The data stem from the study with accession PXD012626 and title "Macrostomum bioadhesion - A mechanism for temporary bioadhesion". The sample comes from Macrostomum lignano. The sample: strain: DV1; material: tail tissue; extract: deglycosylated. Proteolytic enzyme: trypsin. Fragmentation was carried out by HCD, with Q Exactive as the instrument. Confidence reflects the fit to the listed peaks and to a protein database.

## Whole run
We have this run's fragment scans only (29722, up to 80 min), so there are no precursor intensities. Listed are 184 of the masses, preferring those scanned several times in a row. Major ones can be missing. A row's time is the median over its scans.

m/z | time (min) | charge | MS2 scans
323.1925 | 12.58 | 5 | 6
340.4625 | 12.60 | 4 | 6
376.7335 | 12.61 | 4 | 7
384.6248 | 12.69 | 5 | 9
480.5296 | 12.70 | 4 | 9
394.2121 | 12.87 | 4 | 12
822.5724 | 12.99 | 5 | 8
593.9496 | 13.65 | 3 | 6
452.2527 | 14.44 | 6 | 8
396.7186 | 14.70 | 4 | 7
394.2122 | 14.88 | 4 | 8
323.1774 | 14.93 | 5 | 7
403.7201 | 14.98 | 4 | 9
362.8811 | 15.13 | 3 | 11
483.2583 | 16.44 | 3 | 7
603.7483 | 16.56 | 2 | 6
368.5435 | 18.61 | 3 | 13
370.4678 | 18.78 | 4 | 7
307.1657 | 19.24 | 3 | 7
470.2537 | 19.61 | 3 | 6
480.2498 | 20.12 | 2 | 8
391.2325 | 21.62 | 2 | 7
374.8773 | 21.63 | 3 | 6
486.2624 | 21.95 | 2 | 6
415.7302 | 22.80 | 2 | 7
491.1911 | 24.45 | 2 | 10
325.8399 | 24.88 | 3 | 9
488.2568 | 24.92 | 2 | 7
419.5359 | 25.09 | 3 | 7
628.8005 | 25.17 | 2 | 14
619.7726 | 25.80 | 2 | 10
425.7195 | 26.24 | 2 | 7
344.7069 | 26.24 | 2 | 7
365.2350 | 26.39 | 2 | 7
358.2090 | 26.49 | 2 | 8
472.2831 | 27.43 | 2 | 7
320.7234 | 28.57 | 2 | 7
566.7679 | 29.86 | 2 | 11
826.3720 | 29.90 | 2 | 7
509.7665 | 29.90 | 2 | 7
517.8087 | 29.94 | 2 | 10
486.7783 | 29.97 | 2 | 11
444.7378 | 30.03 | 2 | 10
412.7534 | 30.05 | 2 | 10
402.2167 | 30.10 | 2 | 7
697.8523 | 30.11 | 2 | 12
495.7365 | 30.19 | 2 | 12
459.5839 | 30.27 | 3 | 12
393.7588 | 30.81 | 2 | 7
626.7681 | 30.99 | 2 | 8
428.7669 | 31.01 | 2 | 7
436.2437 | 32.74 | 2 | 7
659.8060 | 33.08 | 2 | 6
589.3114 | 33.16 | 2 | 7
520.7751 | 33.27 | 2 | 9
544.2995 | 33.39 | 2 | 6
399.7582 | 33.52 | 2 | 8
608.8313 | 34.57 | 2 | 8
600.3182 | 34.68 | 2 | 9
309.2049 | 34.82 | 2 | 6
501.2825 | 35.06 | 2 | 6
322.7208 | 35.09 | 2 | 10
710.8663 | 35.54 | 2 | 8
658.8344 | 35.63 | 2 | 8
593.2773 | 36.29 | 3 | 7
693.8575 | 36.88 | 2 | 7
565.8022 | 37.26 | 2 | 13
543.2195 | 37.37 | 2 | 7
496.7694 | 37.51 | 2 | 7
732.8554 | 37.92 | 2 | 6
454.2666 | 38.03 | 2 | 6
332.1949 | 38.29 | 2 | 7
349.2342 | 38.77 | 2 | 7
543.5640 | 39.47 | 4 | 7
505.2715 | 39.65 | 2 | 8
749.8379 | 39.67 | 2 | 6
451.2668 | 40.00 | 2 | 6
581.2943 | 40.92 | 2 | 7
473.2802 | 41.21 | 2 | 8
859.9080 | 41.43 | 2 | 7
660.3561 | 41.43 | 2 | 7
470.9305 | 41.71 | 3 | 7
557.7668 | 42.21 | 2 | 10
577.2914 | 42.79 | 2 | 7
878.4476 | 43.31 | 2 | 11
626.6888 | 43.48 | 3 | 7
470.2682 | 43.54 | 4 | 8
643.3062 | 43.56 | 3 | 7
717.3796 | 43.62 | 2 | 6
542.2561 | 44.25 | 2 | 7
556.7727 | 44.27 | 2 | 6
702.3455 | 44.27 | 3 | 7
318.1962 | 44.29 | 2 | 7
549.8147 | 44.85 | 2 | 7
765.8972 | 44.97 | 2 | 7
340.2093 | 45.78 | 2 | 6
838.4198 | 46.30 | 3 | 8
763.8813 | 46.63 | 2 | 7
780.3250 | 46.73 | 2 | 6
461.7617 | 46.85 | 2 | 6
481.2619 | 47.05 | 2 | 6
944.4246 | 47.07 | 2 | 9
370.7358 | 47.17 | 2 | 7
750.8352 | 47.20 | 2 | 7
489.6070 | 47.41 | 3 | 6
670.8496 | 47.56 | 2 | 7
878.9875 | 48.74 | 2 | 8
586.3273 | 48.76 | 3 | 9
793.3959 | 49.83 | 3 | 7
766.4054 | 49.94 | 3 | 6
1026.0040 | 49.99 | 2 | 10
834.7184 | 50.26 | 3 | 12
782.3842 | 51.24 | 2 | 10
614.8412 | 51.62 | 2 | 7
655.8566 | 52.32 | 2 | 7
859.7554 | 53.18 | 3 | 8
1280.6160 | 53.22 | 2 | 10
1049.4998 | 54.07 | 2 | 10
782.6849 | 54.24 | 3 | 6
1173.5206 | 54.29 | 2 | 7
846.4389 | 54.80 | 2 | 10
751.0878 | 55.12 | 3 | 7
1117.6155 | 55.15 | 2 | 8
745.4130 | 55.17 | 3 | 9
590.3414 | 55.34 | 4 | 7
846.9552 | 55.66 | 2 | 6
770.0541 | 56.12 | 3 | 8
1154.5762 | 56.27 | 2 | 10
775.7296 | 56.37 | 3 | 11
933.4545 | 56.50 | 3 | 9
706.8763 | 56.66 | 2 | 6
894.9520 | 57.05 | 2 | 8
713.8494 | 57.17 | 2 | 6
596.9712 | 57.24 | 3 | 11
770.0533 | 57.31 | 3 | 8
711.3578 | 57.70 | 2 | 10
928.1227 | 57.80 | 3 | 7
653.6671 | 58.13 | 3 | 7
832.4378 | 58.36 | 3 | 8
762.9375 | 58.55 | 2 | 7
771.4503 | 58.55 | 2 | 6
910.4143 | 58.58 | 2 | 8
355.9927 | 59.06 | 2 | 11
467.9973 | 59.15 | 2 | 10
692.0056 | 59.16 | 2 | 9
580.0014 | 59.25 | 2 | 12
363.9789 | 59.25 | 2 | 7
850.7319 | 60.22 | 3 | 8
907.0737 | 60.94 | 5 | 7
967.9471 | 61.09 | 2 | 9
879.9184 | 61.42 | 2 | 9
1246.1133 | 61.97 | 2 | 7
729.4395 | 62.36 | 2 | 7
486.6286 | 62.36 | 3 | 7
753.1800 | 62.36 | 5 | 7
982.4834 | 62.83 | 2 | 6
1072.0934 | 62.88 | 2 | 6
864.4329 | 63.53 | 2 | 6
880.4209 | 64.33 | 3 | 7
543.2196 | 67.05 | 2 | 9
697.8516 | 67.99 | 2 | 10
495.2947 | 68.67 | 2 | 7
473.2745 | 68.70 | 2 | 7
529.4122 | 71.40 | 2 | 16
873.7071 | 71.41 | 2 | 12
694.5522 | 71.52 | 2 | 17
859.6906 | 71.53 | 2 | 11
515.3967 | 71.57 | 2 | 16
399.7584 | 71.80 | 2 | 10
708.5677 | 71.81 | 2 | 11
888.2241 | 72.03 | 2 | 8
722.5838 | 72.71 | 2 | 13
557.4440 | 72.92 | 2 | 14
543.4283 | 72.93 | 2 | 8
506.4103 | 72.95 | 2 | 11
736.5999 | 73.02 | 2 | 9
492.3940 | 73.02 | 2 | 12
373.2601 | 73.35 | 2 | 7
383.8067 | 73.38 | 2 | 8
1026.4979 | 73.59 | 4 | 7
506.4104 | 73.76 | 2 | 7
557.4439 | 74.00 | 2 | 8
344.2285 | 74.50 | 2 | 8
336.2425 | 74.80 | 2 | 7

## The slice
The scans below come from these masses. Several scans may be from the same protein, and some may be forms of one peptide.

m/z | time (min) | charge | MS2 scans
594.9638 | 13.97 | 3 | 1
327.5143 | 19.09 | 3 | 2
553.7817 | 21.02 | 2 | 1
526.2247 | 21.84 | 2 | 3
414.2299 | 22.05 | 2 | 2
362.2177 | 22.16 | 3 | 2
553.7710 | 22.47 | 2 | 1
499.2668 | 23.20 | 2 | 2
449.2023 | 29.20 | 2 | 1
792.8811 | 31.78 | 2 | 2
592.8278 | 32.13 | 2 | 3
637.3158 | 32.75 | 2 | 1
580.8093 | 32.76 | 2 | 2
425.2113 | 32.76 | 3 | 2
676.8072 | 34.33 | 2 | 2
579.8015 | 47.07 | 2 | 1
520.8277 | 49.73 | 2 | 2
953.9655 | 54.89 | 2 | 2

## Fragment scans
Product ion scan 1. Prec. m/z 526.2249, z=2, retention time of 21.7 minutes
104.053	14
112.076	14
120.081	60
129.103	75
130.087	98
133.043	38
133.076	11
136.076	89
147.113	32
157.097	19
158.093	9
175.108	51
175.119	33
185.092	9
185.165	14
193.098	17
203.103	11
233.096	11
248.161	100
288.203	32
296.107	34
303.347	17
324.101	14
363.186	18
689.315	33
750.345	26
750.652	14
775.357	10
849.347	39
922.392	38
Annotation:
y1-H2O 129.10
y1-NH3 130.09
imm(C(cam)) 133.04
imm(Y) 136.08
y1 147.11
a2 175.11
b2-H2O 185.09
b2 203.10
y2 248.16
int. C(+57.02)Y-CO 296.11
int. C(+57.02)Y 324.10
y3 363.19
y5 689.32
y6 849.35
Shortlist:
- TTC(+57.02)YYDTK (very high)
Source protein: Uncharacterized protein (BOX15_Mlig000897g8, A0A267FQJ8)

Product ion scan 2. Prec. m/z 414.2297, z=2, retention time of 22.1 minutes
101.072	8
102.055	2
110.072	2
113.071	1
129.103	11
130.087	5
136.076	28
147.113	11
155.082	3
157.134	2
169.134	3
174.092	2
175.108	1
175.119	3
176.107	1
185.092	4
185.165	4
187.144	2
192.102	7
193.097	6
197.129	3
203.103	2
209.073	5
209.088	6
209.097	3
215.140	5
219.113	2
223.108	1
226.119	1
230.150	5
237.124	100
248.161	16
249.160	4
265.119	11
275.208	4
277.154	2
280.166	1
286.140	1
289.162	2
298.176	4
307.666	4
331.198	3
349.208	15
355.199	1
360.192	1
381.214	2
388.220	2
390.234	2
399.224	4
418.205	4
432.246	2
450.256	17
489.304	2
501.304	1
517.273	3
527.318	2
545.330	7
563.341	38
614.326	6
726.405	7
Annotation:
y1-H2O 129.10
y1-NH3 130.09
imm(Y) 136.08
y1 147.11
int. TT-CO 175.11
int. TT-H2O 185.09
int. LT-CO 187.14
int. LT-H2O 197.13
int. TT 203.10
int. LT 215.14
y2-H2O 230.15
a2 237.12
y2 248.16
int. YL-CO 249.16
b2 265.12
int. YL 277.15
y3-H2O 331.20
y3 349.21
b3-H2O 360.19
y4-H2O 432.25
y4 450.26
y5-H2O 545.33
y5 563.34
y6 726.41
Shortlist:
- TYLTTTK (very high)
Source protein: Uncharacterized protein (BOX15_Mlig000897g8, A0A267FQJ8)

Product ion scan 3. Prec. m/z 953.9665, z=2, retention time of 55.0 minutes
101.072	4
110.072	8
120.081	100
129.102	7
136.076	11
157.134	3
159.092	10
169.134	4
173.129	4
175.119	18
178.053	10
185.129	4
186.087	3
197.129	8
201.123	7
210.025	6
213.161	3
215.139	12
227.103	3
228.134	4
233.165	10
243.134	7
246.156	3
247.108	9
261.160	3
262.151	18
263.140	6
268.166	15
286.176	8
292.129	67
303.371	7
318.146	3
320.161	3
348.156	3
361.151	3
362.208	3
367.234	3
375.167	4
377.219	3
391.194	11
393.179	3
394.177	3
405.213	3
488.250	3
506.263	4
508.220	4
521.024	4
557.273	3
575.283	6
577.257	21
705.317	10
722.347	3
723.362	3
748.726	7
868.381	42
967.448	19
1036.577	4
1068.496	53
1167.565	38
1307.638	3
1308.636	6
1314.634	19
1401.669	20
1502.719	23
Annotation:
imm(Q) 101.07
imm(F) 120.08
imm(Y) 136.08
int. VT-CO 173.13
y1 175.12
int. QG 186.09
int. IT-H2O 197.13
int. VT 201.12
int. IT 215.14
int. FI-CO 233.17
int. FI 261.16
y2 262.15
int. VY 263.14
b3 292.13
int. FIT 362.21
a4 377.22
y3 391.19
b4 405.21
b5-H2O 488.25
b5 506.26
b6-H2O 575.28
y5 577.26
y6 705.32
b7-H2O 722.35
y7 868.38
y8 967.45
y9 1068.50
y10 1167.57
y11 1314.63
y12 1401.67
y13 1502.72
Shortlist:
- SGFITSFVTVYQGEESR (very high)
Source protein: VWFA domain-containing protein (A0A1I8JFZ9)

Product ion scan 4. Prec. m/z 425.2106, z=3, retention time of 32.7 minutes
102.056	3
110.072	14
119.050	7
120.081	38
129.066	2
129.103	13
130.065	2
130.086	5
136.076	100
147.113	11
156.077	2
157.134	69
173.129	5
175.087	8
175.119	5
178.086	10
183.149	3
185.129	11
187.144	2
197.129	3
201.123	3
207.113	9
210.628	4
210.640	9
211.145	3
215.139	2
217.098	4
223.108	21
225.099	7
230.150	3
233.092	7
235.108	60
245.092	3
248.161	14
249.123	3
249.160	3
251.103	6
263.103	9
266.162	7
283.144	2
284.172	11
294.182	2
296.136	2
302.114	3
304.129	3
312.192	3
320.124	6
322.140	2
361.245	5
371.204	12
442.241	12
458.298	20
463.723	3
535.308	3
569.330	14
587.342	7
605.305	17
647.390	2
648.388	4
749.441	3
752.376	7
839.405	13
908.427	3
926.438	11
Annotation:
imm(H) 110.07
imm(F) 120.08
y1-H2O 129.10
y1-NH3 130.09
imm(Y) 136.08
y1 147.11
a2 157.13
b2 185.13
int. SF-CO 207.11
int. SF-H2O 217.10
int. YS-CO 223.11
int. SH 225.10
int. YS-H2O 233.09
int. SF 235.11
int. YS 251.10
y2-H2O 266.16
y2 284.17
int. ASH 296.14
int. SSF-H2O 304.13
int. SSF 322.14
y3 371.20
y4 442.24
y8^2 463.72
y5 605.31
y6 752.38
y7 839.41
y8-H2O 908.43
y8 926.44
Shortlist:
- AIYSSFYASHK (very high)
Source protein: VWFA domain-containing protein (A0A1I8JFZ9)

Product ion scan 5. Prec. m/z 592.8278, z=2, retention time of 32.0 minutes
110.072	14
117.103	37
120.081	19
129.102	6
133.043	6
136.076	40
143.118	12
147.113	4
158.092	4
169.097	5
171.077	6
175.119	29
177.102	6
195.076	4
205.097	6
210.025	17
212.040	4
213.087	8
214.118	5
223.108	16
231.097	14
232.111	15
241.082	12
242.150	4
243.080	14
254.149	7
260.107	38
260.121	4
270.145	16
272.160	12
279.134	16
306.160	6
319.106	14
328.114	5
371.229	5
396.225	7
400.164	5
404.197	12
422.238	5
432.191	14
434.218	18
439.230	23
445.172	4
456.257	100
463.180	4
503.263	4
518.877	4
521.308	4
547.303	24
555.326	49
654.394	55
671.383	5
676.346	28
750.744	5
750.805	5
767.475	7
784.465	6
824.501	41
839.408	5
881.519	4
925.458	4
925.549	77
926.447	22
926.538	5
Annotation:
imm(C(cam)) 133.04
y1-NH3 158.09
y1 175.12
a2 232.11
int. TGL-H2O 254.15
b2 260.11
int. TGL 272.16
int. C(+57.02)TG 319.11
int. TGLV 371.23
b4-H2O 400.16
int. C(+57.02)TGL 432.19
y4-NH3 439.23
y4 456.26
y5 555.33
y6 654.39
y7 767.48
y8 824.50
y9 925.55
Shortlist:
- VC(+57.02)TGLVVPPSR (very high)
Source protein: VWFA domain-containing protein (A0A1I8JFZ9)

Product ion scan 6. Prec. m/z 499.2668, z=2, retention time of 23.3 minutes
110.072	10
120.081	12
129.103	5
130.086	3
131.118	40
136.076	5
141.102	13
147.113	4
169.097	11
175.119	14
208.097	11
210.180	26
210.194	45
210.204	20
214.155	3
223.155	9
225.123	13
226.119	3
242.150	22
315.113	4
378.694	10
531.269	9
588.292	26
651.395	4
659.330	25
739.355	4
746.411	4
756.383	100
Annotation:
int. PA-CO 141.10
int. PA 169.10
y1 175.12
a2 214.16
b2-NH3 225.12
int. QP 226.12
b2 242.15
int. GPC(+57.02) 315.11
y7^2 378.69
y4 531.27
y5 588.29
y6 659.33
y7-NH3 739.36
y7 756.38
Shortlist:
- LQPAGPC(+57.02)VR (very high)
Source protein: VWFA domain-containing protein (A0A1I8JFZ9)

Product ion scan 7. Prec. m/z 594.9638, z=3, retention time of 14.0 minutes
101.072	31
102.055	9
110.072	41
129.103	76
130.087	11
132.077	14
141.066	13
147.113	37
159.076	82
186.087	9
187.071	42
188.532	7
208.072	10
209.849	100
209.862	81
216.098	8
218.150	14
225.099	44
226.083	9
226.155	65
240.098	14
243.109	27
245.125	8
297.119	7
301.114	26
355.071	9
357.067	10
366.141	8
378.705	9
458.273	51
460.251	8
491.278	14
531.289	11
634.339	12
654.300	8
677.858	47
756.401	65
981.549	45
Annotation:
imm(Q) 101.07
y1-H2O 129.10
y1-NH3 130.09
y1 147.11
a2 159.08
int. AGG 186.09
b2 187.07
y2 218.15
int. GGQ 243.11
b3 301.11
y8^2 378.71
y5 460.25
y10^2 491.28
y6 531.29
y13^2 634.34
y14^2 677.86
y8 756.40
y10 981.55
Shortlist:
- DANQSASQPKPQAGGQAK (very high)
Source protein: Uncharacterized protein (BOX15_Mlig014947g1, A0A267H8A4)

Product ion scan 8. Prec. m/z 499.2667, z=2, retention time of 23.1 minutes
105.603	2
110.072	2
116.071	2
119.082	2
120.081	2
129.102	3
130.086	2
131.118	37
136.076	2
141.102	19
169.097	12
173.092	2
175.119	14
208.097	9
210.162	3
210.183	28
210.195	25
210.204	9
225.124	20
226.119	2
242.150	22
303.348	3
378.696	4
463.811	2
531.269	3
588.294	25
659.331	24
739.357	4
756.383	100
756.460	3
The same precursor as scan 6 and at about the same time. Shared peaks include that scan's b2, y1, y4, y5, y6, y7 and y7^2.
Annotation:
int. PA-CO 141.10
int. PA 169.10
y1 175.12
b2-NH3 225.12
int. QP 226.12
b2 242.15
y7^2 378.70
y4 531.27
y5 588.29
y6 659.33
y7-NH3 739.36
y7 756.38
Shortlist:
- LQPAGPC(+57.02)VR (very high)
Source protein: VWFA domain-containing protein (A0A1I8JFZ9)

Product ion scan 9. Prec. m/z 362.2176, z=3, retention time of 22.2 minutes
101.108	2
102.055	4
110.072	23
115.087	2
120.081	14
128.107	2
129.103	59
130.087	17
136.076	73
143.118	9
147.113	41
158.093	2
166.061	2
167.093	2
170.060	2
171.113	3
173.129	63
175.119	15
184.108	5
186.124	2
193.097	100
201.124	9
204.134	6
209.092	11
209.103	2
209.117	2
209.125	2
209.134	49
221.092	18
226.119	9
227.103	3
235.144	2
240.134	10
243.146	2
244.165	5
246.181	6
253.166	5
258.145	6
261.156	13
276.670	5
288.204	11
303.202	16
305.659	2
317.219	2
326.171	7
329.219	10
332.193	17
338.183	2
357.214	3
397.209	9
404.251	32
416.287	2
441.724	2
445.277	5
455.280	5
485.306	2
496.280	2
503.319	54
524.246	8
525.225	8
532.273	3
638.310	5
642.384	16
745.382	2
Annotation:
imm(K) 101.11
imm(E) 102.06
y1-H2O 129.10
y1-NH3 130.09
y1 147.11
a2 173.13
b2 201.12
y2 246.18
y3 317.22
y4 416.29
y6 642.38
Shortlist:
- SLNKPEVAVK (very high)
Source protein: ADP-ribosylation factor-like protein 6 (A0A1I8HJM1)
Another precursor seems to contribute: MGHAGAIIAGGK, 3+, precursor 361.53. Ions: y2 204.13, y3 261.16, y4 332.19, y5 445.28, b6 525.23, b7 638.31

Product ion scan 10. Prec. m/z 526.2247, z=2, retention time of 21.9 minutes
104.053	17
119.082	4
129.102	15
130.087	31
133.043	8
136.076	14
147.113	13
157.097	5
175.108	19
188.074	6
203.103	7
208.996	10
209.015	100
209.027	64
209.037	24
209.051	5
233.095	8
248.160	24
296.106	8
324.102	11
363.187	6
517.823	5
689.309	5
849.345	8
The same precursor as scan 1 and at about the same time. Shared peaks include scan 1's b2, y1, y2, y3, y5 and y6.
Annotation:
y1-H2O 129.10
y1-NH3 130.09
imm(C(cam)) 133.04
imm(Y) 136.08
y1 147.11
a2 175.11
b2 203.10
y2 248.16
y3 363.19
y5 689.31
y6 849.35
Shortlist:
- TTC(+57.02)YYDTK (very high)
Source protein: Uncharacterized protein (BOX15_Mlig000897g8, A0A267FQJ8)

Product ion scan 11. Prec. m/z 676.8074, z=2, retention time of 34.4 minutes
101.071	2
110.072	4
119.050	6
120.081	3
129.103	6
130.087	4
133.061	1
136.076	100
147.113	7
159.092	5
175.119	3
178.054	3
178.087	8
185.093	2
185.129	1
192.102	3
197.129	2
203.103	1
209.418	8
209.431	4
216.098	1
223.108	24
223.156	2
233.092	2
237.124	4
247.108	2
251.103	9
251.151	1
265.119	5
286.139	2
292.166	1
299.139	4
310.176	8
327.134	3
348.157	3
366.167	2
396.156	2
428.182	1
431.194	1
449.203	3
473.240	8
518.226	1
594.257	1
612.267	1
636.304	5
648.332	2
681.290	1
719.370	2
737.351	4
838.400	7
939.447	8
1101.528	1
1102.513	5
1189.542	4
Annotation:
y1-H2O 129.10
y1-NH3 130.09
imm(Y) 136.08
y1 147.11
int. TT-H2O 185.09
int. TT 203.10
a2 223.11
b2-H2O 233.09
int. YT-CO 237.12
int. YT-H2O 247.11
b2 251.10
int. YT 265.12
y2-H2O 292.17
int. YY-CO 299.14
y2 310.18
int. YY 327.13
int. YTT-H2O 348.16
int. YTT 366.17
b3-H2O 396.16
int. TYY 428.18
y3 473.24
y4 636.30
y5 737.35
y6 838.40
y7 939.45
y8 1102.51
y9 1189.54
Shortlist:
- YSYTTTYYYK (very high)
Source protein: VWFA domain-containing protein (A0A1I8JFZ9)

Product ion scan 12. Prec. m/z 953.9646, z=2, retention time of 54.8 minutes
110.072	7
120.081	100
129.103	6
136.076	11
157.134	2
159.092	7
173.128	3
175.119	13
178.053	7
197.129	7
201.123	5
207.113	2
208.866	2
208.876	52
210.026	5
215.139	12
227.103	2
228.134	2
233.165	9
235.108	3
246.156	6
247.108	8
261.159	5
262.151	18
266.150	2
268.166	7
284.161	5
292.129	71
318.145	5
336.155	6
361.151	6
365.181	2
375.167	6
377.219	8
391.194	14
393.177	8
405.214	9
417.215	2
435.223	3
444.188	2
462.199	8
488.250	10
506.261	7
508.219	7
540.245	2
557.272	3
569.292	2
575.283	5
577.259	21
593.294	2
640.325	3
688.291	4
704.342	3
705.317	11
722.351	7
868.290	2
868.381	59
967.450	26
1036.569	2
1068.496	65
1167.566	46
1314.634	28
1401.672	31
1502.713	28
The same precursor as scan 3 and at about the same time. The peaks in common include scan 3's y6, y7, y8, y9, y10, y11, y12 and y13.
Annotation:
imm(F) 120.08
imm(Y) 136.08
int. VT-CO 173.13
y1 175.12
int. IT-H2O 197.13
int. VT 201.12
int. SF-CO 207.11
int. IT 215.14
int. FI-CO 233.17
int. SF 235.11
int. FI 261.16
y2 262.15
b3 292.13
int. TSF-H2O 318.15
int. TSF 336.16
a4 377.22
y3 391.19
b4 405.21
int. TSFV 435.22
b5-H2O 488.25
b5 506.26
b6-H2O 575.28
y5 577.26
b6 593.29
y6-NH3 688.29
y6 705.32
b7-H2O 722.35
y7 868.38
y8 967.45
y9 1068.50
y10 1167.57
y11 1314.63
y12 1401.67
y13 1502.71
Shortlist:
- SGFITSFVTVYQGEESR (very high)
Source protein: VWFA domain-containing protein (A0A1I8JFZ9)

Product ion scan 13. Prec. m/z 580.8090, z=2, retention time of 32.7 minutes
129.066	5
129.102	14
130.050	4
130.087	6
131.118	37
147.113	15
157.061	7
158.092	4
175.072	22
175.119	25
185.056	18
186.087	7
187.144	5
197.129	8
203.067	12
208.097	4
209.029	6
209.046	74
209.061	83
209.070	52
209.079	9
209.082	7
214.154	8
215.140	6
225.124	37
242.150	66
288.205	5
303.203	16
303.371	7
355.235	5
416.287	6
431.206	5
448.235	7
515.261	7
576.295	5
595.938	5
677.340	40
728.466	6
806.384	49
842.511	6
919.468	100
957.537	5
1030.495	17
Annotation:
y1-NH3 158.09
y1 175.12
a2 214.15
b2-NH3 225.12
b2 242.15
y2 288.21
b3 355.24
y3-NH3 431.21
y3 448.24
y8-H2O^2 515.26
y4 576.30
y5 677.34
y6 806.38
y7 919.47
y8-NH3 1030.50
Shortlist:
- IQIETQC(+57.02)LR (very high)
Source protein: VWFA domain-containing protein (A0A1I8JFZ9)

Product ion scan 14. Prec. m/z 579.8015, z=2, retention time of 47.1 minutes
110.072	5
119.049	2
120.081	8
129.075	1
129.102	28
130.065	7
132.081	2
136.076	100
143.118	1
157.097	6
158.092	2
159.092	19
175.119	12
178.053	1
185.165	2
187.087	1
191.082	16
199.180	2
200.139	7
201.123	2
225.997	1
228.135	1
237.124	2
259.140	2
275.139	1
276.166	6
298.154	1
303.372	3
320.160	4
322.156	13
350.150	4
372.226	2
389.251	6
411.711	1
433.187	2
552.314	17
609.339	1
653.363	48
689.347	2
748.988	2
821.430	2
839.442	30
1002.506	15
Annotation:
a2 129.10
imm(Y) 136.08
b2 157.10
y1-NH3 158.09
imm(W) 159.09
y1 175.12
y2-NH3 259.14
y2 276.17
b3 320.16
int. YW-CO 322.16
int. YW 350.15
y3-NH3 372.23
y3 389.25
y6-NH3^2 411.71
y4 552.31
y5 653.36
y6-H2O 821.43
y6 839.44
y7 1002.51
Shortlist:
- GVYWTYLTR (very high)
Source protein: VWFA domain-containing protein (A0A1I8JFZ9)

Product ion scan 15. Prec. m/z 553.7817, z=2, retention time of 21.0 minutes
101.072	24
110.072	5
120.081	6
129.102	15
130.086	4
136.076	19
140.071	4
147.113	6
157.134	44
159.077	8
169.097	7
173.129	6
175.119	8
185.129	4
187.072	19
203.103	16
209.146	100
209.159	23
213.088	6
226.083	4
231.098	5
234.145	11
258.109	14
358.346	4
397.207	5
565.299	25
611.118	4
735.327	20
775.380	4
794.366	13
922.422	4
Annotation:
imm(Q) 101.07
y1-H2O 129.10
y1-NH3 130.09
imm(Y) 136.08
y1 147.11
a2 157.13
b2 185.13
y2 234.15
y3 397.21
y5 565.30
y7 794.37
y8 922.42
Shortlist:
- ALQNDPAYSK (high)
Source protein: ADP-ribosylation factor-like protein 6 (A0A1I8HJM1)

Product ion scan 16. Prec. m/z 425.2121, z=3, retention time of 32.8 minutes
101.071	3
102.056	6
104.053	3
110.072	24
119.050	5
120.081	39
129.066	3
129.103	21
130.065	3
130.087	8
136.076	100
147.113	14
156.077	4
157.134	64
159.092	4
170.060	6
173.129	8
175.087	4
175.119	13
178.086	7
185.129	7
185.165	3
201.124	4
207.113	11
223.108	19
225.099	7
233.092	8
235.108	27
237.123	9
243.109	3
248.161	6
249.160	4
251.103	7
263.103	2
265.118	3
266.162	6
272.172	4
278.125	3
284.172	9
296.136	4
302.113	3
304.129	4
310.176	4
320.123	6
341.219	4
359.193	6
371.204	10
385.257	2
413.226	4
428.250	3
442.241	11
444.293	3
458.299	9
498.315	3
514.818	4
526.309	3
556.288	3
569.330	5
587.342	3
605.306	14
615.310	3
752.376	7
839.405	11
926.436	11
Same precursor as scan 4 and at about the same time. The peaks in common include that scan's y1, y2, y3, y4, y5, y6, y7 and y8.
Annotation:
imm(H) 110.07
imm(F) 120.08
y1-H2O 129.10
y1-NH3 130.09
imm(Y) 136.08
y1 147.11
a2 157.13
b2 185.13
int. SF-CO 207.11
int. YS-CO 223.11
int. SH 225.10
int. YS-H2O 233.09
int. SF 235.11
int. YS 251.10
y2-H2O 266.16
int. ASH-H2O 278.13
y2 284.17
int. ASH 296.14
y3 371.20
y4 442.24
y5 605.31
y6 752.38
y7 839.41
y8 926.44
Shortlist:
- AIYSSFYASHK (very high)
Source protein: VWFA domain-containing protein (A0A1I8JFZ9)

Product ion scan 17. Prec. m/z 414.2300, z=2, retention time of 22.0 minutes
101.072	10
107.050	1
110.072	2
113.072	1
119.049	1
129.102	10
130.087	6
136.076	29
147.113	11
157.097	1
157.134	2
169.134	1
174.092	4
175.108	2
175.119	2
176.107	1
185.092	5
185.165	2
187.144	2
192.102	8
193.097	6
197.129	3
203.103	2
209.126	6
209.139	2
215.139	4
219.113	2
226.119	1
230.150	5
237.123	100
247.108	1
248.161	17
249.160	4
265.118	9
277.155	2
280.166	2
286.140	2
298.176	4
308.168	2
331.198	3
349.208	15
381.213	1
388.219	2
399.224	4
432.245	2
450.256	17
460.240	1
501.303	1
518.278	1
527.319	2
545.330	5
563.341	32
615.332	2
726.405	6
Same precursor as scan 2 and at about the same time. The peaks in common include scan 2's b2, y1, y2, y3, y4, y5 and y6.
Annotation:
y1-H2O 129.10
y1-NH3 130.09
imm(Y) 136.08
y1 147.11
int. TT-CO 175.11
int. TT-H2O 185.09
int. LT-CO 187.14
int. LT-H2O 197.13
int. TT 203.10
int. LT 215.14
y2-H2O 230.15
a2 237.12
b2-H2O 247.11
y2 248.16
int. YL-CO 249.16
b2 265.12
int. YL 277.16
y3-H2O 331.20
y3 349.21
y4-H2O 432.25
y4 450.26
y5-H2O 545.33
y5 563.34
y6 726.41
Shortlist:
- TYLTTTK (very high)
Source protein: Uncharacterized protein (BOX15_Mlig000897g8, A0A267FQJ8)

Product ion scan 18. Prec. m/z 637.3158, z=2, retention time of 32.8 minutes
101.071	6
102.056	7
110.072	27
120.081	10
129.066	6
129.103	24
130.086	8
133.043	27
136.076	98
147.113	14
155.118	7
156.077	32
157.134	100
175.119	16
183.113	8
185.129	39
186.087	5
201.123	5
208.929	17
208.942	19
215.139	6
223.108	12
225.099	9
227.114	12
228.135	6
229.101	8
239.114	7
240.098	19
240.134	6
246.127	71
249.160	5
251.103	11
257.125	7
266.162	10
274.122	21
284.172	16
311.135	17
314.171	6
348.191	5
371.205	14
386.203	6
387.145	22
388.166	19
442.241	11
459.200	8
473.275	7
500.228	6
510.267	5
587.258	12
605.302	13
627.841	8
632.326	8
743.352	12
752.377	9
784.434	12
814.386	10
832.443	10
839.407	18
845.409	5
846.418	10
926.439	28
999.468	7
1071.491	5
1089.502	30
Same neutral mass as scan 16, in a different charge state and at about the same time. Recurring here: scan 16's y1, y2, y3, y4, y5, y6, y7 and y8.
Annotation:
imm(H) 110.07
imm(F) 120.08
y1-H2O 129.10
y1-NH3 130.09
imm(Y) 136.08
y1 147.11
a2 157.13
b2 185.13
int. YS-CO 223.11
int. SH 225.10
int. YS 251.10
y2-H2O 266.16
y2 284.17
b3 348.19
y3 371.21
y4 442.24
int. YASH 459.20
y5 605.30
y6 752.38
b7-H2O 814.39
y7 839.41
y8 926.44
y9-H2O 1071.49
y9 1089.50
Shortlist:
- AIYSSFYASHK (very high)
Source protein: VWFA domain-containing protein (A0A1I8JFZ9)

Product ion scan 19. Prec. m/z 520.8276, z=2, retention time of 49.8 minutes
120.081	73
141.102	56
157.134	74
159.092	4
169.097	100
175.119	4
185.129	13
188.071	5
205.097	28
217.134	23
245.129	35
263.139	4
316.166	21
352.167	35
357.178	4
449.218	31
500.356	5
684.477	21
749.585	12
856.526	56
Annotation:
a2 157.13
y1 175.12
b2 185.13
b4 357.18
y4 500.36
y6 684.48
y8 856.53
Shortlist:
- AIGDALLLVR (high)
Source protein: VWFA domain-containing protein (A0A1I8JFZ9)

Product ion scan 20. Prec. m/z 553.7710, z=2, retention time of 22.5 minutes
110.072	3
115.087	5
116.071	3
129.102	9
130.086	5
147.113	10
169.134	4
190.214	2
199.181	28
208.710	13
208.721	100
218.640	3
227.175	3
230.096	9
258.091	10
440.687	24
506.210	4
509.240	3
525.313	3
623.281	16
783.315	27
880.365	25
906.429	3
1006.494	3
Annotation:
y1-H2O 129.10
y1-NH3 130.09
y1 147.11
a2 199.18
b2 227.18
int. PC(+57.02)-CO 230.10
int. PC(+57.02) 258.09
y8^2 440.69
y4 509.24
y6 623.28
y7 783.32
y8 880.37
Shortlist:
- LIPC(+57.02)GGC(+57.02)TTK (very high)
Source protein: VWFA domain-containing protein (A0A1I8JFZ9)

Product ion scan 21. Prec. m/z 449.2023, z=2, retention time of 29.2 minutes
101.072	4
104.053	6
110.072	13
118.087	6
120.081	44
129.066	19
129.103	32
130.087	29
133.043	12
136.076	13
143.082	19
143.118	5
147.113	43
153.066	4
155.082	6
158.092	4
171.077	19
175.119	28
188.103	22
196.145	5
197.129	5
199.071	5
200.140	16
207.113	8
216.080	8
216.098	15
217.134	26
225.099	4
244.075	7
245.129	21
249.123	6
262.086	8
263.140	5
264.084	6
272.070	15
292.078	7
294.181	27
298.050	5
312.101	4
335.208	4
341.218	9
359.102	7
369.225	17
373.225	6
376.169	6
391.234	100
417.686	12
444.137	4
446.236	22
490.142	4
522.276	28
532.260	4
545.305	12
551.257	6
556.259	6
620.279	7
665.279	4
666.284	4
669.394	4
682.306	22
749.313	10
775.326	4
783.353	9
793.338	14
Annotation:
imm(M) 104.05
imm(F) 120.08
y1-H2O 129.10
y1-NH3 130.09
imm(C(cam)) 133.04
y1 147.11
a2 188.10
b2-NH3 199.07
b2 216.10
int. PF-CO 217.13
int. TC(+57.02)-H2O 244.08
int. PF 245.13
int. TC(+57.02) 262.09
int. C(+57.02)M-CO 264.08
int. C(+57.02)M 292.08
y2 294.18
b3-NH3 359.10
y3-H2O 373.23
int. MPF 376.17
y3 391.23
b4-NH3 490.14
y4 522.28
y5-NH3 665.28
y5 682.31
y6 783.35
Shortlist:
- NTC(+57.02)MPFK (very high)
Source protein: VWFA domain-containing protein (A0A1I8JFZ9)

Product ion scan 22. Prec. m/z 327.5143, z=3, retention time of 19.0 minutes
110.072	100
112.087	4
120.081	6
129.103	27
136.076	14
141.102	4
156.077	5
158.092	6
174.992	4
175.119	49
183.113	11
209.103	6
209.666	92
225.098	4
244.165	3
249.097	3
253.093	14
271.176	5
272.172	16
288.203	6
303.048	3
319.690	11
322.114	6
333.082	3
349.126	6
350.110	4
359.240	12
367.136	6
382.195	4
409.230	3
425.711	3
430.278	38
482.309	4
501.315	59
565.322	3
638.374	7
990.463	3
Annotation:
imm(H) 110.07
imm(R-NH3) 112.09
y1-NH3 158.09
y1 175.12
int. HA 209.10
int. DH-CO 225.10
int. DH 253.09
y2-NH3 271.18
y2 288.20
y6^2 319.69
y3 359.24
int. NDH 367.14
y8-NH3^2 425.71
y4 430.28
y5 501.32
y6 638.37
Shortlist:
- LNDHAAAIR (very high)
Source protein: ADP-ribosylation factor-like protein 6 (A0A1I8HJM1)

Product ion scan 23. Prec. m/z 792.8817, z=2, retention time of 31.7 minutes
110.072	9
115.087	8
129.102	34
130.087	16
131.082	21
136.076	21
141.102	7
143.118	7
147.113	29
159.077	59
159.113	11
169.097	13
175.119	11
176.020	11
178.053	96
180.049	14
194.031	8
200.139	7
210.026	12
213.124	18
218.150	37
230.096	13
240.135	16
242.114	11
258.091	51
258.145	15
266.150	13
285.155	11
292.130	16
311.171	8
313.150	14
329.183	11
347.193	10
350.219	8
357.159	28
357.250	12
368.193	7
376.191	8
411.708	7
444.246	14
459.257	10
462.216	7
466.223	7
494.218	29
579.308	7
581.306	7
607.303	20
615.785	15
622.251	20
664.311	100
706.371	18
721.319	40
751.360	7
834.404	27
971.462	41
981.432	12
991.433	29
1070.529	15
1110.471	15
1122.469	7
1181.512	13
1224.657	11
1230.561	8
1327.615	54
Annotation:
imm(H) 110.07
y1-H2O 129.10
y1-NH3 130.09
a2 131.08
y1 147.11
b2 159.08
y2-H2O 200.14
y2 218.15
int. PC(+57.02)-CO 230.10
b3-H2O 240.14
int. PC(+57.02) 258.09
b3 258.15
y3-H2O 329.18
y3 347.19
int. VHI 350.22
int. VPC(+57.02) 357.16
y4 462.22
int. PC(+57.02)VH 494.22
int. PC(+57.02)VHI 607.30
y10^2 615.79
y5 622.25
y11^2 664.31
int. PC(+57.02)VHIV 706.37
y6 721.32
b7 751.36
y7 834.40
y8 971.46
y9 1070.53
y10 1230.56
y11 1327.62
Shortlist:
- SAVPC(+57.02)VHIVC(+57.02)DEAK (very high)
Source protein: a variant or close relative of VWFA domain-containing protein (A0A1I8JFZ9)

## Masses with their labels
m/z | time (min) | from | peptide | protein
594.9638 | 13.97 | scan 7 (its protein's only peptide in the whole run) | DANQSASQPKPQAGGQAK | Uncharacterized protein (A0A267H8A4) (rests on one peptide)
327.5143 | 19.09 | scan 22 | LNDHAAAIR | ADP-ribosylation factor-like protein 6 (A0A1I8HJM1)
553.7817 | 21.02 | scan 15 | ALQNDPAYSK | ADP-ribosylation factor-like protein 6 (A0A1I8HJM1)
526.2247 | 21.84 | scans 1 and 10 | TTC(+57.02)YYDTK | Uncharacterized protein (A0A267FQJ8)
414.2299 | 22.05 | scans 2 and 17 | TYLTTTK | Uncharacterized protein (A0A267FQJ8)
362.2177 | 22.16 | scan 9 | SLNKPEVAVK | ADP-ribosylation factor-like protein 6 (A0A1I8HJM1)
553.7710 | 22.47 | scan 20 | LIPC(+57.02)GGC(+57.02)TTK | VWFA domain-containing protein (A0A1I8JFZ9)
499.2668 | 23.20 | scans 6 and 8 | LQPAGPC(+57.02)VR | VWFA domain-containing protein (A0A1I8JFZ9)
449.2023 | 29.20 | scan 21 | NTC(+57.02)MPFK | VWFA domain-containing protein (A0A1I8JFZ9)
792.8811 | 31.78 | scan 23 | SAVPC(+57.02)VHIVC(+57.02)DEAK | a variant or close relative of VWFA domain-containing protein (A0A1I8JFZ9)
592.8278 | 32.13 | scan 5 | VC(+57.02)TGLVVPPSR | VWFA domain-containing protein (A0A1I8JFZ9)
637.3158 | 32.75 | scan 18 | AIYSSFYASHK | VWFA domain-containing protein (A0A1I8JFZ9)
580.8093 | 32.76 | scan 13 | IQIETQC(+57.02)LR | VWFA domain-containing protein (A0A1I8JFZ9)
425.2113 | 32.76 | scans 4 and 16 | AIYSSFYASHK | VWFA domain-containing protein (A0A1I8JFZ9)
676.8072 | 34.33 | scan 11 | YSYTTTYYYK | VWFA domain-containing protein (A0A1I8JFZ9)
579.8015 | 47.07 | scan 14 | GVYWTYLTR | VWFA domain-containing protein (A0A1I8JFZ9)
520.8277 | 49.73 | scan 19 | AIGDALLLVR | VWFA domain-containing protein (A0A1I8JFZ9)
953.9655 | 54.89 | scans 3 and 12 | SGFITSFVTVYQGEESR | VWFA domain-containing protein (A0A1I8JFZ9)

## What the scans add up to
- Scans 1, 2, 10 and 17: 2 peptides of Uncharacterized protein (BOX15_Mlig000897g8, A0A267FQJ8). These scans cover residues 101-107 and 115-122 of its 131 residues.
- Scans 3, 4, 5, 6, 8, 11, 12, 13, 14, 16, 18, 19, 20, 21 and 23: 11 peptides of VWFA domain-containing protein (A0A1I8JFZ9) or of its close relatives.
- Scans 9, 15 and 22: 3 peptides of ADP-ribosylation factor-like protein 6 (A0A1I8HJM1). These scans cover residues 71-80, 138-146 and 151-160 of its 955 residues.